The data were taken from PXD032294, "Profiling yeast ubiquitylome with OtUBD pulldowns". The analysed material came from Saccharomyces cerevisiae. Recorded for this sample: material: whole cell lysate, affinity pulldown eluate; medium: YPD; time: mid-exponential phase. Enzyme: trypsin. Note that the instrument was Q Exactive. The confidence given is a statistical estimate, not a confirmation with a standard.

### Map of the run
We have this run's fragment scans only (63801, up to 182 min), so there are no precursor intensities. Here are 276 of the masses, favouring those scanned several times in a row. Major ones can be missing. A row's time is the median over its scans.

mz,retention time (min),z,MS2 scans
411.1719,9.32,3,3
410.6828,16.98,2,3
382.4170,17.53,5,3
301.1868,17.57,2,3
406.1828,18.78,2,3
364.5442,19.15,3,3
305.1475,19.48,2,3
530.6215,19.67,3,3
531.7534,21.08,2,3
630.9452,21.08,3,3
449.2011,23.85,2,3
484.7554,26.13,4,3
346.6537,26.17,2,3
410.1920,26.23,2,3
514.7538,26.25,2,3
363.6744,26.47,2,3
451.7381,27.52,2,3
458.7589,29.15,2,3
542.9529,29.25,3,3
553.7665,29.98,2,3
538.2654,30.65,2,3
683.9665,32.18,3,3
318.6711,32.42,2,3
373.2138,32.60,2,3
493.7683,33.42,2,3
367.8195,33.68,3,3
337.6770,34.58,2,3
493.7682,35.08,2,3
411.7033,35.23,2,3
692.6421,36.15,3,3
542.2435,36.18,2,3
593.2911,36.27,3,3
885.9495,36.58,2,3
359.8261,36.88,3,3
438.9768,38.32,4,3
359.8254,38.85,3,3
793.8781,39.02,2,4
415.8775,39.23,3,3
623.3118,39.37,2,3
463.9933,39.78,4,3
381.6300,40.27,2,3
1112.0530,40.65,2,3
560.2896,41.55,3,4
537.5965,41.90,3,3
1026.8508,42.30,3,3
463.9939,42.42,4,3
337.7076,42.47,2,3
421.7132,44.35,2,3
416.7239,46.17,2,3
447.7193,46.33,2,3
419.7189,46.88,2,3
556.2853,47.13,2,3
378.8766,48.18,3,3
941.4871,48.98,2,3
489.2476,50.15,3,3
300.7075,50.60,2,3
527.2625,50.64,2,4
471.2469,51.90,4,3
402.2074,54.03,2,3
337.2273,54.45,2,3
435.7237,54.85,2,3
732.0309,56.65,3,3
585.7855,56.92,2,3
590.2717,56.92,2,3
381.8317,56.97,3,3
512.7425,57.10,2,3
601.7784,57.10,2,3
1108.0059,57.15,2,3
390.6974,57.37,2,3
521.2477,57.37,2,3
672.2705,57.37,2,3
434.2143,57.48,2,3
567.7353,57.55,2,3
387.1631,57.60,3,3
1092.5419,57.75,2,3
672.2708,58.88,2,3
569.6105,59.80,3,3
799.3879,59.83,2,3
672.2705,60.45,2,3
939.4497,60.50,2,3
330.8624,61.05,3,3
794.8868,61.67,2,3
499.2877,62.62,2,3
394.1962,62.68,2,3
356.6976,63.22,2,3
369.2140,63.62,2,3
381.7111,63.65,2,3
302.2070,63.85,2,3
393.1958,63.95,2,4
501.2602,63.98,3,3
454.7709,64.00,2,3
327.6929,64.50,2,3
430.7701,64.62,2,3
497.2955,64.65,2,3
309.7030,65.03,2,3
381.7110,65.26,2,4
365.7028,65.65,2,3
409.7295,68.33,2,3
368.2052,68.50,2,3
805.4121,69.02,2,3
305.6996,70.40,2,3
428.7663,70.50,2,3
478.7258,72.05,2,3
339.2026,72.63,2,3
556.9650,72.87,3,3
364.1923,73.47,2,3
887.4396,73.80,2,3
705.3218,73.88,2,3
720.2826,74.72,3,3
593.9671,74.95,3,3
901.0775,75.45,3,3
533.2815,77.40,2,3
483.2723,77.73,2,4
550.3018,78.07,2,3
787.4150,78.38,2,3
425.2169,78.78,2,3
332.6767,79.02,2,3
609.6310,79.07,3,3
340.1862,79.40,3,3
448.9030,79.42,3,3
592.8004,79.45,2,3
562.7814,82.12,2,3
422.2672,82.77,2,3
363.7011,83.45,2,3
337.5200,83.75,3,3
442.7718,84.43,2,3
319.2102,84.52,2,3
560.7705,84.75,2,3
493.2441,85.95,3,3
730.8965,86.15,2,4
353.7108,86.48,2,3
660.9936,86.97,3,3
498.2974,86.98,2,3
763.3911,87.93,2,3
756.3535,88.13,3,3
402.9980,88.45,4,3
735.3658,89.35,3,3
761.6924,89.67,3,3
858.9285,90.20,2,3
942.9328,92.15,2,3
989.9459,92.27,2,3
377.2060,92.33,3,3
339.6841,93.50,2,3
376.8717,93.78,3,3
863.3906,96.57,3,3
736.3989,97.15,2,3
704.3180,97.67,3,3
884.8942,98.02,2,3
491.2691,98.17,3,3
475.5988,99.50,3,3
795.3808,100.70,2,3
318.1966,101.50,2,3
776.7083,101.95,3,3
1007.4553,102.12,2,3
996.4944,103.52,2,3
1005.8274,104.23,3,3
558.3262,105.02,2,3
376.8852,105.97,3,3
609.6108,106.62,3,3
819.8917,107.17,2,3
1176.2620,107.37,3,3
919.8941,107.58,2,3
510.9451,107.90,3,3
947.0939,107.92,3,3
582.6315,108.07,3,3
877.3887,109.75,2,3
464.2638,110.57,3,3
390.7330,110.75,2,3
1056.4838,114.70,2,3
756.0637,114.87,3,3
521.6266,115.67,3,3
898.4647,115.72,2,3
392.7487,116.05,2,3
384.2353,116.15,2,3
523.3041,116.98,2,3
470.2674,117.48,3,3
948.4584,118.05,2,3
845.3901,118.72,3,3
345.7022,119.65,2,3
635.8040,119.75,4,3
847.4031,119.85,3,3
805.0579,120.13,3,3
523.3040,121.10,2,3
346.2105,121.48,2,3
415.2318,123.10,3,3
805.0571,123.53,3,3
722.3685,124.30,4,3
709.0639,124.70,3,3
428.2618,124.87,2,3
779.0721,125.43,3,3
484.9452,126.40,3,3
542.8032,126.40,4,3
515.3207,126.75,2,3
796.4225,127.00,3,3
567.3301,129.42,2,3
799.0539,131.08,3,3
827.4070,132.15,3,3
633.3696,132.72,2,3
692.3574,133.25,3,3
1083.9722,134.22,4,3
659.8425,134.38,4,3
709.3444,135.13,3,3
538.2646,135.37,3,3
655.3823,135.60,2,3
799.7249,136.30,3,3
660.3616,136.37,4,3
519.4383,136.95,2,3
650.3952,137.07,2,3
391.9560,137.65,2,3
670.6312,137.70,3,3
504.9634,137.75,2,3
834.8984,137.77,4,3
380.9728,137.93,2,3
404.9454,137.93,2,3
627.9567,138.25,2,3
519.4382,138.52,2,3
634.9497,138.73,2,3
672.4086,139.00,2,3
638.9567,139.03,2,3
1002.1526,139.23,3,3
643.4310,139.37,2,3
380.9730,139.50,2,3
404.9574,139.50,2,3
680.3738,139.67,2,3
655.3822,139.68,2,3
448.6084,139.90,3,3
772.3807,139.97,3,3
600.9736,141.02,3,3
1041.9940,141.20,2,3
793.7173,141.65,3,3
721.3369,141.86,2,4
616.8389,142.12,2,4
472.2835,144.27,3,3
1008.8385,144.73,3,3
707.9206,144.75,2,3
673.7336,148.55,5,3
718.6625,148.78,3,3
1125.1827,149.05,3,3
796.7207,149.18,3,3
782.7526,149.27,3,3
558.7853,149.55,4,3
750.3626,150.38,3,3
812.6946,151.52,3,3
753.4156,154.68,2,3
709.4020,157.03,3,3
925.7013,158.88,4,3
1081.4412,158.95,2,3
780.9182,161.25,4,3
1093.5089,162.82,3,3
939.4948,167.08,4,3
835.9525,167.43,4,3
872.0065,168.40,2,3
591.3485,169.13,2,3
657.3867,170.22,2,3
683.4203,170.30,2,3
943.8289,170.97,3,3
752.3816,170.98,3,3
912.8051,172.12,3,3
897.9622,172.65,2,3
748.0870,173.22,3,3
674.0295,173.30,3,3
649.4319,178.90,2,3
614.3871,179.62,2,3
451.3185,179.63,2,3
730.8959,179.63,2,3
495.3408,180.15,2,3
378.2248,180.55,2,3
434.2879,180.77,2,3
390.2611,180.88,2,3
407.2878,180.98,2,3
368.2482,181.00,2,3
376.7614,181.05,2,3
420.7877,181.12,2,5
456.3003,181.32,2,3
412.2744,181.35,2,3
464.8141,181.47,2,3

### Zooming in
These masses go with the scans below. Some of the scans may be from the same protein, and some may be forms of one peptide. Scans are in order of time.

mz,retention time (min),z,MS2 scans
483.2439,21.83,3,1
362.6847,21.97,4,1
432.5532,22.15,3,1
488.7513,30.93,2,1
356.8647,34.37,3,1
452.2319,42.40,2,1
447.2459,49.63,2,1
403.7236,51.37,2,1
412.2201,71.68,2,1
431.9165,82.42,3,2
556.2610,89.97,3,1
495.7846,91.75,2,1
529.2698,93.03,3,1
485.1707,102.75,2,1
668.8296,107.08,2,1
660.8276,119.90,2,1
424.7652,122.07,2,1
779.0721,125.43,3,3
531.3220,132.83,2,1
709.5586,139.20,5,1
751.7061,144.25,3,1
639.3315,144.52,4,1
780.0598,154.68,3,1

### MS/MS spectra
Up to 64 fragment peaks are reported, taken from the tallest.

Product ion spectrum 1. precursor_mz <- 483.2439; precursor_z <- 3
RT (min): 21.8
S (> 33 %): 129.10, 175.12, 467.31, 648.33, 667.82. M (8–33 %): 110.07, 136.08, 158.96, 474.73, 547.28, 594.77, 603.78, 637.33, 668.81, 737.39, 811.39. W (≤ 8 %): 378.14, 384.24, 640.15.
Ranking: {"IKEEHYTEKDR": "high"}
Protein: U3 small nucleolar RNA-associated protein 8 (UTP8, P53276)
Fragment matches: 110.07 is H immonium, 136.08 is Y immonium, 175.12 is y1, 474.73 is y7²⁺, 547.28 is y4, 594.77 is y9-H2O²⁺, 603.78 is y9²⁺, 637.33 is b5, 648.33 is y5, 667.82 is y10²⁺, 811.39 is y6

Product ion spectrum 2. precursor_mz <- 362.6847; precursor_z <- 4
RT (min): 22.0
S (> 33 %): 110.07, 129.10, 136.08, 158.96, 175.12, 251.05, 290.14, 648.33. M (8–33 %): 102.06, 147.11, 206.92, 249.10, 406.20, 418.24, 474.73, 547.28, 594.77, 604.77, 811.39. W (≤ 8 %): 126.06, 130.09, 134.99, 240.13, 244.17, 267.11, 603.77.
Same neutral mass as scan 1, at another charge and at about the same time. Recurring here: that scan's y1, y4, y5, y6, y7²⁺ and y9²⁺.
Ranking: {"IKEEHYTEKDR": "high"}
Protein: U3 small nucleolar RNA-associated protein 8 (UTP8, P53276)
Fragment matches: 102.06 is E immonium, 110.07 is H immonium, 136.08 is Y immonium, 175.12 is y1, 249.10 is int EH-H2O, 267.11 is int EH, 290.14 is y2, 406.20 is y6²⁺, 418.24 is y3, 474.73 is y7²⁺, 547.28 is y4, 594.77 is y9-H2O²⁺, 603.77 is y9²⁺, 648.33 is y5, 811.39 is y6

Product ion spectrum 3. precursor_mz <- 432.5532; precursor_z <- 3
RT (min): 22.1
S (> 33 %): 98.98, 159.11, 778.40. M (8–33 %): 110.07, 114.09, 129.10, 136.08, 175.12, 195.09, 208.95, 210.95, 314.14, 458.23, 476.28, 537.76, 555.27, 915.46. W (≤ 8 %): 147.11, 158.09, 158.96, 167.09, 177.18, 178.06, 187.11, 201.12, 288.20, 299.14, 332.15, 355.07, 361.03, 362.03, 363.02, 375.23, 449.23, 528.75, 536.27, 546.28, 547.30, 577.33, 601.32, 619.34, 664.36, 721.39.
Ranking: {"SVGHHGGSTTSLR": "high"}
Protein: MAP kinase kinase kinase SSK2 (SSK2, P53599)
Fragment matches: 110.07 is H immonium, 158.09 is y1-NH3, 159.11 is a2, 167.09 is int GH-CO, 175.12 is y1, 187.11 is b2, 195.09 is int GH, 201.12 is int SL, 288.20 is y2, 332.15 is int GHH, 375.23 is y3, 449.23 is y9-H2O²⁺, 458.23 is y9²⁺, 476.28 is y4, 555.27 is y11²⁺, 577.33 is y5, 664.36 is y6, 721.39 is y7, 778.40 is y8, 915.46 is y9

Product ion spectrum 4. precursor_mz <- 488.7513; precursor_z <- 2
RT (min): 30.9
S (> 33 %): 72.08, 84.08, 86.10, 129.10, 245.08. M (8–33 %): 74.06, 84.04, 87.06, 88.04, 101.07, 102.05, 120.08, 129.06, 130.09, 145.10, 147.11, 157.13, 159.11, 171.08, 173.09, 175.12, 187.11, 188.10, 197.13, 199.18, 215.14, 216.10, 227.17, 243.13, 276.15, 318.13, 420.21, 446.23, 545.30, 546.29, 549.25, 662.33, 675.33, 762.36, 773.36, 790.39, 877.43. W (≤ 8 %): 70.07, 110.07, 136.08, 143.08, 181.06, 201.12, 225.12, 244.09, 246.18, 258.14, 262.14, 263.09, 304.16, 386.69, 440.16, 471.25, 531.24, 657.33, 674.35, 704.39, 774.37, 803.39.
Ranking: {"VSQLESADK": "high"}
Protein: RNases MRP/P 32.9 kDa subunit (POP4, P38336)
Fragment matches: 72.08 is V immonium, 84.04 is E-H2O immonium, 84.08 is K-NH3 immonium, 86.10 is L/I immonium, 88.04 is D immonium, 101.07 is Q immonium, 102.05 is E immonium, 129.10 is y1-H2O, 130.09 is y1-NH3, 147.11 is y1, 159.11 is a2, 187.11 is b2, 262.14 is y2, 386.69 is y7-H2O²⁺, 420.21 is y4, 531.24 is y5-H2O, 549.25 is y5, 662.33 is y6, 773.36 is y7-NH3, 790.39 is y7, 877.43 is y8

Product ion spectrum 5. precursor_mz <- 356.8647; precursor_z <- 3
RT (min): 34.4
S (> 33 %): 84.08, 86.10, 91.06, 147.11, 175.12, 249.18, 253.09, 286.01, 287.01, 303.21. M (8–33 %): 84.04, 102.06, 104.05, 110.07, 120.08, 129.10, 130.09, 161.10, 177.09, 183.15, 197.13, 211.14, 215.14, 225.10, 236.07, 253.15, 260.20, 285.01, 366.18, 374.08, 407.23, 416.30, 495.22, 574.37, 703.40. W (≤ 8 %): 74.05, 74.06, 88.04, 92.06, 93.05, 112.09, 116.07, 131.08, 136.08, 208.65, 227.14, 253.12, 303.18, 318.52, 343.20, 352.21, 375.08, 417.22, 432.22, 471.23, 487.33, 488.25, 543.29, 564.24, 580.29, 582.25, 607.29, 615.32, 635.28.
Ranking: {"DHIESAIKR": "high"}
Protein: Small ribosomal subunit protein mS47 (EHD3, P28817)
Fragment matches: 84.04 is E-H2O immonium, 84.08 is K-NH3 immonium, 86.10 is L/I immonium, 88.04 is a1, 102.06 is E immonium, 110.07 is H immonium, 112.09 is R-NH3 immonium, 175.12 is y1, 208.65 is y3²⁺, 225.10 is a2, 253.09 is b2, 303.21 is y2, 318.52 is y8³⁺, 343.20 is y6-H2O²⁺, 352.21 is y6²⁺, 366.18 is b3, 416.30 is y3, 487.33 is y4, 495.22 is b4, 564.24 is b5-H2O, 574.37 is y5, 582.25 is b5, 635.28 is b6-H2O, 703.40 is y6

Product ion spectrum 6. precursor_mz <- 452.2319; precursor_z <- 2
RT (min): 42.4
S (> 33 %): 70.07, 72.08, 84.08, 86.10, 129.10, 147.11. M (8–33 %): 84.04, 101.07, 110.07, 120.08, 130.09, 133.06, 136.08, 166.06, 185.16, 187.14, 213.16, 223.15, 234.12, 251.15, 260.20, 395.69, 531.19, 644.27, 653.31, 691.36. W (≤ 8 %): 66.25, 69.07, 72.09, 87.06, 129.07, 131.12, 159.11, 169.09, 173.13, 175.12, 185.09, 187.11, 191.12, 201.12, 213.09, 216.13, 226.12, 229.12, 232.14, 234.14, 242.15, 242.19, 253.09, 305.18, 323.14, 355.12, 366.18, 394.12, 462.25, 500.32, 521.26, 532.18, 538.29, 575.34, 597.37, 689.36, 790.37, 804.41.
Ranking: {"LHDYDLK": "high"}
Protein: Iron transporter SMF3 (SMF3, Q12078)
Fragment matches: 84.08 is K-NH3 immonium, 86.10 is L/I immonium, 110.07 is H immonium, 129.10 is y1-H2O, 130.09 is y1-NH3, 136.08 is Y immonium, 147.11 is y1, 223.15 is a2, 242.19 is y2-H2O, 251.15 is b2, 260.20 is y2, 366.18 is b3, 394.12 is int DYD, 395.69 is y6²⁺, 521.26 is y4-NH3, 531.19 is int HDYD, 538.29 is y4, 644.27 is b5, 653.31 is y5, 790.37 is y6

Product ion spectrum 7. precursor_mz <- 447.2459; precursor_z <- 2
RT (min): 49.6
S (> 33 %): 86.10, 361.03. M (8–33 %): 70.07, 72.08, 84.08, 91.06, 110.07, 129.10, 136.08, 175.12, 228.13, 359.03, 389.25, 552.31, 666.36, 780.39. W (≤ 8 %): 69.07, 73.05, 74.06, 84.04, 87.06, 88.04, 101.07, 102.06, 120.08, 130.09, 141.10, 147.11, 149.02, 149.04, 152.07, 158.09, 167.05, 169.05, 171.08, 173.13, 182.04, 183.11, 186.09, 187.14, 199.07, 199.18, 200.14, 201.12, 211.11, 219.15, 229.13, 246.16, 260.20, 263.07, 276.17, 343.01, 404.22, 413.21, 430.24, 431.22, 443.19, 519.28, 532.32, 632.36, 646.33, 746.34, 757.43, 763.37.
Ranking: {"INNYITR": "high"}
Protein: t-SNARE affecting a late Golgi compartment protein 1 (TLG1, Q03322)
Fragment matches: 74.06 is T immonium, 86.10 is L/I immonium, 87.06 is N immonium, 136.08 is Y immonium, 158.09 is y1-NH3, 175.12 is y1, 200.14 is a2, 211.11 is b2-NH3, 228.13 is b2, 276.17 is y2, 389.25 is y3, 552.31 is y4, 666.36 is y5, 763.37 is y6-NH3, 780.39 is y6

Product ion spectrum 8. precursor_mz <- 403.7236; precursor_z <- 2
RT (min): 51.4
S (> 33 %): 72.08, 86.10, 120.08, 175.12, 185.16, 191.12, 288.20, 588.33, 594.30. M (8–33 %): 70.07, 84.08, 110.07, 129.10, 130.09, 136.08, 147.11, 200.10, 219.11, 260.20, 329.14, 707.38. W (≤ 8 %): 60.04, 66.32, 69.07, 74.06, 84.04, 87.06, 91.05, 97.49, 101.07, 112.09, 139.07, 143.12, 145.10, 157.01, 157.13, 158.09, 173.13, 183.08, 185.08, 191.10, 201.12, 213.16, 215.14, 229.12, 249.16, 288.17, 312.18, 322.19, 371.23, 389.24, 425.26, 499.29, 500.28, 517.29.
Ranking: {"AFAQEIK": "high"}
Protein: Small ribosomal subunit protein mS47 (EHD3, P28817)
Fragment matches: 84.04 is E-H2O immonium, 84.08 is K-NH3 immonium, 86.10 is L/I immonium, 101.07 is Q immonium, 120.08 is F immonium, 129.10 is y1-H2O, 130.09 is y1-NH3, 147.11 is y1, 191.12 is a2, 200.10 is int AQ, 219.11 is b2, 260.20 is y2, 329.14 is int AQE, 371.23 is y3-H2O, 389.24 is y3, 499.29 is y4-H2O, 517.29 is y4, 588.33 is y5

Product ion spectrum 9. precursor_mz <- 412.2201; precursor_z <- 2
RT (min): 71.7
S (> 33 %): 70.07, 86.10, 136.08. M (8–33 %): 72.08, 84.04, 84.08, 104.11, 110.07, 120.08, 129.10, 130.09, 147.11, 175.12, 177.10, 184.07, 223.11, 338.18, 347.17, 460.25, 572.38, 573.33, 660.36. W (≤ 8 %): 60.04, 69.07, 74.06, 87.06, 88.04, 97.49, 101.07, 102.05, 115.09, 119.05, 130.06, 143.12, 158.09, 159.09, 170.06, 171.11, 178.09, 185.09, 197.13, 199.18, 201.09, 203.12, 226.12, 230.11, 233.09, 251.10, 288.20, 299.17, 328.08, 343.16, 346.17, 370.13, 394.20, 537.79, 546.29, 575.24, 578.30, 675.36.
Ranking: {"YSILGDR": "high"}
Protein: RNases MRP/P 32.9 kDa subunit (POP4, P38336)
Fragment matches: 60.04 is S immonium, 86.10 is L/I immonium, 88.04 is D immonium, 136.08 is Y immonium, 143.12 is int LG-CO, 158.09 is y1-NH3, 171.11 is int LG, 175.12 is y1, 223.11 is a2, 233.09 is b2-H2O, 251.10 is b2, 346.17 is b3-H2O, 347.17 is y3, 460.25 is y4, 573.33 is y5, 660.36 is y6

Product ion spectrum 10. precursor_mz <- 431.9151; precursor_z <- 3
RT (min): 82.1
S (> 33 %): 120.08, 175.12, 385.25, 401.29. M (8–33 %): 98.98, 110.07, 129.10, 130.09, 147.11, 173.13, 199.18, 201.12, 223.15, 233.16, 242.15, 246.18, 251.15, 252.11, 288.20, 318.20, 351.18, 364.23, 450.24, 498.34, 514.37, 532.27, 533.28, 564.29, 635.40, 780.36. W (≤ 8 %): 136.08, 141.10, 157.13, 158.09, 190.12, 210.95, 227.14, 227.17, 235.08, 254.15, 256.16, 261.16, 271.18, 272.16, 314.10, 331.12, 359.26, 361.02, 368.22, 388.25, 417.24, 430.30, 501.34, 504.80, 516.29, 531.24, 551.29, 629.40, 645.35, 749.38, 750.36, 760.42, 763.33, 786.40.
Ranking: {"NHVVTNDLLLR": "high"}
Protein: Vacuole transporter chaperone complex subunit 5 (VTC5, P38966)
Fragment matches: 110.07 is H immonium, 158.09 is y1-NH3, 175.12 is y1, 235.08 is b2-NH3, 252.11 is b2, 271.18 is y2-NH3, 288.20 is y2, 331.12 is int TND, 351.18 is b3, 401.29 is y3, 450.24 is b4, 514.37 is y4, 533.28 is b5-H2O, 551.29 is b5, 629.40 is y5, 763.33 is b7-NH3, 780.36 is b7

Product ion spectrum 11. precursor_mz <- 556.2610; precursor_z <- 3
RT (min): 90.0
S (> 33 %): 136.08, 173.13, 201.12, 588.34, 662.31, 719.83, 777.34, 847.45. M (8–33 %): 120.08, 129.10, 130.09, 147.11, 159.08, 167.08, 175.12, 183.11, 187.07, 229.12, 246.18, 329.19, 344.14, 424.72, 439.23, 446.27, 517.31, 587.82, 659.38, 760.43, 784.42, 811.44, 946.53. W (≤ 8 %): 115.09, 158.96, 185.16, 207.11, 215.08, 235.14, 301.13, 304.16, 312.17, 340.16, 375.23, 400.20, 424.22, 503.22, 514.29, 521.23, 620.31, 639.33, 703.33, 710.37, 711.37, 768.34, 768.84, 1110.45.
Ranking: {"IDDC[+45.9877]FSRPTTGVPGR": "high"}
Protein: Serine palmitoyltransferase 2 (LCB2, P40970)
Fragment matches: 120.08 is F immonium, 175.12 is y1, 201.12 is a2, 229.12 is b2, 312.17 is y3-NH3, 329.19 is y3, 344.14 is b3, 514.29 is y10²⁺, 587.82 is y11²⁺, 662.31 is y12²⁺, 719.83 is y13²⁺, 768.34 is y14-H2O²⁺, 768.84 is y14-NH3²⁺, 777.34 is y14²⁺, 784.42 is y8

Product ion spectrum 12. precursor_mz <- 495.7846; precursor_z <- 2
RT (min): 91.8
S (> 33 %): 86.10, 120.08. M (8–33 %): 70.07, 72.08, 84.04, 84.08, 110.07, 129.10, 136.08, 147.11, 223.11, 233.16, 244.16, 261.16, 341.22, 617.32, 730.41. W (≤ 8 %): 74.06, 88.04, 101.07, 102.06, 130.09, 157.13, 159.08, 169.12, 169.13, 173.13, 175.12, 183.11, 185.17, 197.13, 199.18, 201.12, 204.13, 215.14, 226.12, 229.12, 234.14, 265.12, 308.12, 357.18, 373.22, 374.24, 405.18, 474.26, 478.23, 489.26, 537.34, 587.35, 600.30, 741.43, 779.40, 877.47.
Ranking: {"LFIQDINK": "high"}
Protein: Ubiquitin-activating enzyme E1-like (UBA2, P52488)
Fragment matches: 84.04 is Q-NH3 immonium, 84.08 is K-NH3 immonium, 86.10 is L/I immonium, 88.04 is D immonium, 101.07 is Q immonium, 120.08 is F immonium, 129.10 is y1-H2O, 130.09 is y1-NH3, 147.11 is y1, 233.16 is a2, 261.16 is b2, 357.18 is int IQD, 374.24 is b3, 489.26 is y4, 600.30 is b5-NH3, 617.32 is b5, 730.41 is b6, 877.47 is y7
Probable second peptide in the scan: SYGFPVPPK (2+, m/z 496.26): 244.16 is y2, 308.12 is b3, 341.22 is y3, 537.34 is y5, 741.43 is y7

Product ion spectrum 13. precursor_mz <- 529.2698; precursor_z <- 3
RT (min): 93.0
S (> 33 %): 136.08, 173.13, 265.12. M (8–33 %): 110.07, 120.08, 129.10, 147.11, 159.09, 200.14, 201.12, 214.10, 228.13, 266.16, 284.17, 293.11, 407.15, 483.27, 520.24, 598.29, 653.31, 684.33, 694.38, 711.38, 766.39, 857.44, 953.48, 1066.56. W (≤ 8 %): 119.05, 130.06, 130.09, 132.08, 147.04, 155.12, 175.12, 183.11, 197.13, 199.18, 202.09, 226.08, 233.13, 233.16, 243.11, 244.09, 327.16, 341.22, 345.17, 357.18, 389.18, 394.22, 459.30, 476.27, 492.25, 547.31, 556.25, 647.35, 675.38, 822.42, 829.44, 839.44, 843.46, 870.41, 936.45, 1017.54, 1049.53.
Ranking: {"YENIINQIDAQHK": "high"}
Protein: Protein SSO2 (SSO2, P39926)
Fragment matches: 110.07 is H immonium, 129.10 is y1-H2O, 130.09 is y1-NH3, 136.08 is Y immonium, 147.11 is y1, 200.14 is int NI-CO, 226.08 is int EN-H2O, 228.13 is int NI, 243.11 is int NQ, 244.09 is int EN, 265.12 is a2, 266.16 is y2-H2O, 284.17 is y2, 293.11 is b2, 341.22 is int NII, 357.18 is int ENI, 394.22 is y3-H2O, 407.15 is b3, 483.27 is y4, 492.25 is a4, 520.24 is b4, 598.29 is y5, 647.35 is y11²⁺, 711.38 is y6, 839.44 is y7, 936.45 is y8-NH3, 953.48 is y8, 1049.53 is y9-NH3, 1066.56 is y9

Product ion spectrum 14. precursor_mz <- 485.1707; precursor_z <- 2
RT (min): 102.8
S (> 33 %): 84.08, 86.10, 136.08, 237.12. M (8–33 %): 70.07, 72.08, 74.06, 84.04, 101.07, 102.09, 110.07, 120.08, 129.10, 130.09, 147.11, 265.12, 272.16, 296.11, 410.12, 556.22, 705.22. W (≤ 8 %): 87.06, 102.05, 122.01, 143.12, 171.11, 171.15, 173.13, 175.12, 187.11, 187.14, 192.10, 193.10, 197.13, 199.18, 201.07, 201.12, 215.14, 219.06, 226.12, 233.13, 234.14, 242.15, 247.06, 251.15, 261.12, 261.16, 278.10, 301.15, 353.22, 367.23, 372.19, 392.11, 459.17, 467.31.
Ranking: {"TYC[+45.9877]PYC[+45.9877]K": "high"}
Protein: Glutaredoxin-2 (GRX2, P17695)
Fragment matches: 70.07 is P immonium, 74.06 is a1, 84.08 is K-NH3 immonium, 129.10 is y1-H2O, 130.09 is y1-NH3, 136.08 is Y immonium, 147.11 is y1, 219.06 is int C[+45.9877]P-CO, 233.13 is int PY-CO, 237.12 is a2, 247.06 is int C[+45.9877]P, 261.12 is int PY, 265.12 is b2, 278.10 is y2-H2O, 296.11 is y2, 410.12 is int YC[+45.9877]P, 459.17 is y3, 556.22 is y4, 705.22 is y5

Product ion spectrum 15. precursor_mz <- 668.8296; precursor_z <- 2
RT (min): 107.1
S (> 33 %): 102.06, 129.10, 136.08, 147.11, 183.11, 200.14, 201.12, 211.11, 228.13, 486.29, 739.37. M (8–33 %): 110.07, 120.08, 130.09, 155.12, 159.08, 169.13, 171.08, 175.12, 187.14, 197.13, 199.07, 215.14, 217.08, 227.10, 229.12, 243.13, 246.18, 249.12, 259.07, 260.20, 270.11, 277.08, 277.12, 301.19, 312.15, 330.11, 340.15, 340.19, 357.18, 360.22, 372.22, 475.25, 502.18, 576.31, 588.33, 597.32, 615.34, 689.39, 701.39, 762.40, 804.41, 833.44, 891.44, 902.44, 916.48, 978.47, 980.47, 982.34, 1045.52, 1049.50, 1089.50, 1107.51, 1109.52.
Ranking: {"NLEM[+15.9949]AFEPEIK": "high"}
Protein: Dolichyl-diphosphooligosaccharide--protein glycosyltransferase subunit SWP1 (SWP1, Q02795)
Fragment matches: 102.06 is E immonium, 120.08 is F immonium, 129.10 is y1-H2O, 130.09 is y1-NH3, 147.11 is y1, 200.14 is a2, 211.11 is b2-NH3, 228.13 is b2, 260.20 is y2, 340.15 is b3-NH3, 340.19 is int PEI, 357.18 is b3, 486.29 is y4, 597.32 is y5-H2O, 615.34 is y5, 762.40 is y6, 833.44 is y7, 916.48 is y8-CH4SO, 980.47 is y8, 1045.52 is y9-CH4SO, 1109.52 is y9

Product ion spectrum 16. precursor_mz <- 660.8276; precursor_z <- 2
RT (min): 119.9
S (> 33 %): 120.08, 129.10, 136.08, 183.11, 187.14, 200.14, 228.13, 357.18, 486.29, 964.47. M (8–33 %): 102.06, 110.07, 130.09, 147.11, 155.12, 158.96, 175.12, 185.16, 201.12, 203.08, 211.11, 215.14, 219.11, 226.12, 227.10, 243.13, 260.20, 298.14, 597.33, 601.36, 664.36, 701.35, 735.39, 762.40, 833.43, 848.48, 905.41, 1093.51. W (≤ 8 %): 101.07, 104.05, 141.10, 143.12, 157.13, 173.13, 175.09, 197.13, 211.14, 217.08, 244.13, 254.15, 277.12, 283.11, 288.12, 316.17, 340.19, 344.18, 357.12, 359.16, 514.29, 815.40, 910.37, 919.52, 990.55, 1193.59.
Relative to scan 15, this peptide measures about 16.00 Da lighter. Recurring here: scan 15's b2, b3, y1, y2, y4, y6 and y7. Moved by the same mass: scan 15's y8 to 964.47, y9 to 1093.51.
Ranking: {"NLEMAFEPEIK": "high"}
Protein: Dolichyl-diphosphooligosaccharide--protein glycosyltransferase subunit SWP1 (SWP1, Q02795)
Fragment matches: 102.06 is E immonium, 104.05 is M immonium, 120.08 is F immonium, 129.10 is y1-H2O, 130.09 is y1-NH3, 147.11 is y1, 175.09 is int MA-CO, 200.14 is a2, 203.08 is int MA, 211.11 is b2-NH3, 215.14 is int LE-CO, 219.11 is int AF, 227.10 is int EP, 228.13 is b2, 243.13 is int LE, 260.20 is y2, 277.12 is int FE, 340.19 is int PEI, 357.18 is b3, 486.29 is y4, 597.33 is y5-H2O, 762.40 is y6, 833.43 is y7, 964.47 is y8, 1093.51 is y9

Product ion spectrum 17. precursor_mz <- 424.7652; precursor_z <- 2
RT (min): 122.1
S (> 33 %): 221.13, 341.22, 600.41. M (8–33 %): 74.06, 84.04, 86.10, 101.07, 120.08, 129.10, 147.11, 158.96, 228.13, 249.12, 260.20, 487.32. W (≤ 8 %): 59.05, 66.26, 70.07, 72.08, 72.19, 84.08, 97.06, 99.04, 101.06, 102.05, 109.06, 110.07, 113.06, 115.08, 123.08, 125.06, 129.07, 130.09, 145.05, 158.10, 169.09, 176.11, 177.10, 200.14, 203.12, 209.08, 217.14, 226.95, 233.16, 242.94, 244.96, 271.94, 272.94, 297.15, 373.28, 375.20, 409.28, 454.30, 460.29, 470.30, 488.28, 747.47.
Ranking: {"TFLNLIK": "high"}
Protein: Protein transport protein DSL1 (DSL1, P53847)
Fragment matches: 74.06 is a1, 84.08 is K-NH3 immonium, 86.10 is L/I immonium, 120.08 is F immonium, 129.10 is y1-H2O, 130.09 is y1-NH3, 147.11 is y1, 200.14 is int LN-CO, 221.13 is a2, 228.13 is int LN, 249.12 is b2, 260.20 is y2, 341.22 is int LNL, 373.28 is y3, 375.20 is int FLN, 454.30 is int LNLI, 470.30 is y4-NH3, 487.32 is y4, 600.41 is y5, 747.47 is y6

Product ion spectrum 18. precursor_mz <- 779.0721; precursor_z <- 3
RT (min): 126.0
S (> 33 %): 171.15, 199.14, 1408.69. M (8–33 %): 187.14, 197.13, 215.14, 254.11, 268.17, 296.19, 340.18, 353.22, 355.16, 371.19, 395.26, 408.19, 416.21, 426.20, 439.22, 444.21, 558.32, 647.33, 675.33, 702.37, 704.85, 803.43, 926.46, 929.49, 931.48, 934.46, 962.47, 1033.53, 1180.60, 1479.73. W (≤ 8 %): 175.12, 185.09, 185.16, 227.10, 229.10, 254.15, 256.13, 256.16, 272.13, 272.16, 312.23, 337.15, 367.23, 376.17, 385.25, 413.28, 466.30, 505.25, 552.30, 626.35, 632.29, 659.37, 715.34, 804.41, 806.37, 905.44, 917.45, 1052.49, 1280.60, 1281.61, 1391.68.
Ranking: no confident match

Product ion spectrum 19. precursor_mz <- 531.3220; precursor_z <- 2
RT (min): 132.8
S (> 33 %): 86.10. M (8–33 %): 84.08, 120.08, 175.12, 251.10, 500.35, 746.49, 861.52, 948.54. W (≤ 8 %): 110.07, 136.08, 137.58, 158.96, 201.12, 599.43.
Ranking: {"LSDFVVLIR": "high"}
Protein: Ubiquitin-activating enzyme E1-like (UBA2, P52488)
Fragment matches: 86.10 is L/I immonium, 120.08 is F immonium, 175.12 is y1, 201.12 is b2, 500.35 is y4, 599.43 is y5, 746.49 is y6, 861.52 is y7, 948.54 is y8

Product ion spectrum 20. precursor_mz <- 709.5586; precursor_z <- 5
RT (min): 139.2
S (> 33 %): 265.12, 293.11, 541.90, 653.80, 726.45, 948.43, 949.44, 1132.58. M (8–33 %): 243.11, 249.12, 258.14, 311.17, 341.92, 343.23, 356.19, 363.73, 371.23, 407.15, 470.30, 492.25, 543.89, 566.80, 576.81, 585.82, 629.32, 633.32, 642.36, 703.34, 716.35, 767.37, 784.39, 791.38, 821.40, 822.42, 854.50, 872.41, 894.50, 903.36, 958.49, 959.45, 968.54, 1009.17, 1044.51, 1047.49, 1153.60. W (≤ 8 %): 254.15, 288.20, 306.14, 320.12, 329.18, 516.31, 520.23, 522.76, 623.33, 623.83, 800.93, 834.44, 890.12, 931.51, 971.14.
Ranking: {"YENIINQIDAQHKDLLTQVSEEQEMELRR with an M+1 precursor": "fairly high"}
Protein: Protein SSO2 (SSO2, P39926)
Fragment matches: 265.12 is a2, 293.11 is b2, 311.17 is int TQV-H2O, 329.18 is int TQV, 356.19 is int INQ, 407.15 is b3, 470.30 is int KDLL, 492.25 is a4, 520.23 is b4, 633.32 is b5, 653.80 is y10²⁺, 703.34 is y11²⁺, 767.37 is y12²⁺, 784.39 is b13²⁺, 890.12 is y22³⁺, 1153.60 is b20-H2O²⁺

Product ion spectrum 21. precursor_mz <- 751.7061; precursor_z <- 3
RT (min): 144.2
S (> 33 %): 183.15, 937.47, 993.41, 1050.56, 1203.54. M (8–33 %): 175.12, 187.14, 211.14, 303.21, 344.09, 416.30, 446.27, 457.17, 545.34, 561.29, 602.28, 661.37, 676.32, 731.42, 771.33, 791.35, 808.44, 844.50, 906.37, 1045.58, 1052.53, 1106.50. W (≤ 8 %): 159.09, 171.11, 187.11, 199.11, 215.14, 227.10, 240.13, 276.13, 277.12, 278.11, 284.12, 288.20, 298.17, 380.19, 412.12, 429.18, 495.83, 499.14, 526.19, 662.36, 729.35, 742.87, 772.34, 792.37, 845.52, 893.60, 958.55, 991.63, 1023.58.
Ranking: {"KGTVFQFEIPISDDDDSALR": "high"}
Protein: RNases MRP/P 32.9 kDa subunit (POP4, P38336)
Fragment matches: 175.12 is y1, 183.15 is int IP-CO, 211.14 is int IP, 276.13 is int FQ, 277.12 is int FE, 288.20 is y2, 298.17 is int PIS, 446.27 is y4, 561.29 is y5, 602.28 is y11²⁺, 661.37 is b6, 676.32 is y6, 791.35 is y7, 808.44 is b7, 906.37 is y8, 937.47 is b8, 993.41 is y9, 1050.56 is b9, 1106.50 is y10, 1203.54 is y11

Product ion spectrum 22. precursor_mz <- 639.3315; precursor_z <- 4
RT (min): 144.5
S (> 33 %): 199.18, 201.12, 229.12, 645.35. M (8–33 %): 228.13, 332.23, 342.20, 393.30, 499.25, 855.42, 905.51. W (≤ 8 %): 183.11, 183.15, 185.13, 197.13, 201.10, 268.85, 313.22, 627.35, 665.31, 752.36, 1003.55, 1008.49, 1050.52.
Ranking: {"DIIIGGLYGHMNIDHFIPTDGKK": "fairly high"}
Protein: Endopolyphosphatase (PPN1, Q04119)
Fragment matches: 201.12 is a2, 228.13 is int NI, 229.12 is b2, 332.23 is y3, 342.20 is b3, 499.25 is int PTDGK, 645.35 is y6, 855.42 is y15²⁺, 905.51 is y8, 1050.52 is y19²⁺

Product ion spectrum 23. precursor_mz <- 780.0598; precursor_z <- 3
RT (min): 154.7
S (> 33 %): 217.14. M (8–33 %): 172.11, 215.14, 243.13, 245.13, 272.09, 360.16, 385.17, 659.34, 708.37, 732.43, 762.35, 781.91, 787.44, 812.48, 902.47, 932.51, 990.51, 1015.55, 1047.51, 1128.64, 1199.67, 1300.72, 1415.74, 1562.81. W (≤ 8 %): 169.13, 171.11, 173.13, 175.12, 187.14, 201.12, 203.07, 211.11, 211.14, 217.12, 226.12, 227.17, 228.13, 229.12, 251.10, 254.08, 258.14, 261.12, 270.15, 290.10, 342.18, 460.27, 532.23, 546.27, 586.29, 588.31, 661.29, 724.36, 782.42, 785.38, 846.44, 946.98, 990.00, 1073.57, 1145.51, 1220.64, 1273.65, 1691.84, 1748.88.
Ranking: {"MIDSSLEFDTALIDKAENLGR": "high"}
Protein: Vacuole transporter chaperone complex subunit 5 (VTC5, P38966)
Fragment matches: 171.11 is int LG, 173.13 is int SL-CO, 175.12 is y1, 201.12 is int SL, 203.07 is int DS, 215.14 is int LE-CO, 217.14 is a2, 227.17 is int LI, 228.13 is int NL, 229.12 is int ID, 243.13 is int LE, 245.13 is b2, 272.09 is int DSS-H2O, 290.10 is int DSS, 360.16 is b3, 588.31 is y5, 659.34 is y6, 708.37 is y13²⁺, 781.91 is y14²⁺, 787.44 is y7, 846.44 is y15²⁺, 902.47 is y8, 990.00 is y18²⁺, 1015.55 is y9, 1047.51 is y19²⁺, 1128.64 is y10, 1199.67 is y11, 1300.72 is y12, 1415.74 is y13, 1562.81 is y14, 1691.84 is y15

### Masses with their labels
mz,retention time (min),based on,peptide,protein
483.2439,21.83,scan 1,IKEEHYTEKDR,UTP8
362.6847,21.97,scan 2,IKEEHYTEKDR,UTP8
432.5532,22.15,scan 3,SVGHHGGSTTSLR,SSK2
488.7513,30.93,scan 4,VSQLESADK,POP4
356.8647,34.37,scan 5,DHIESAIKR,EHD3
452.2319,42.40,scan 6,LHDYDLK,SMF3
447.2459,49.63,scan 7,INNYITR,TLG1
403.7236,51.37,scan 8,AFAQEIK,EHD3
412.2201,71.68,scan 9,YSILGDR,POP4
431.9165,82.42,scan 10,NHVVTNDLLLR,VTC5
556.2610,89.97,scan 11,IDDC[+45.9877]FSRPTTGVPGR,LCB2
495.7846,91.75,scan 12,LFIQDINK,UBA2
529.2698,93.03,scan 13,YENIINQIDAQHK,SSO2
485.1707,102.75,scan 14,TYC[+45.9877]PYC[+45.9877]K,GRX2
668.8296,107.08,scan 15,NLEM[+15.9949]AFEPEIK,SWP1
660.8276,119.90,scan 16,NLEMAFEPEIK,SWP1
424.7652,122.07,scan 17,TFLNLIK,DSL1
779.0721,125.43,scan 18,unknown,-
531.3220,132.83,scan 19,LSDFVVLIR,UBA2
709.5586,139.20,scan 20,YENIINQIDAQHKDLLTQVSEEQEMELRR with an M+1 precursor,SSO2
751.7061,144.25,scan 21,KGTVFQFEIPISDDDDSALR,POP4
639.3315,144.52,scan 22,DIIIGGLYGHMNIDHFIPTDGKK,PPN1
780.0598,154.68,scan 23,MIDSSLEFDTALIDKAENLGR,VTC5

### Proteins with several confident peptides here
- Scans 4, 9 and 21: 3 peptides of RNases MRP/P 32.9 kDa subunit (POP4, P38336). These scans cover residues 63-71 and 226-252 of its 279 residues.
- Scans 5 and 8: 2 peptides of Small ribosomal subunit protein mS47 (EHD3, P28817). These scans cover residues 315-321 and 345-353 of its 500 residues.
- Scans 10 and 23: 2 peptides of Vacuole transporter chaperone complex subunit 5 (VTC5, P38966). These scans cover residues 253-273 and 404-414 of its 869 residues.
- Scans 12 and 19: 2 peptides of Ubiquitin-activating enzyme E1-like (UBA2, P52488). These scans cover residues 257-264 and 458-466 of its 636 residues.
- Scans 13 and 20: 2 peptides of Protein SSO2 (SSO2, P39926). These scans cover residues 54-82 of its 295 residues.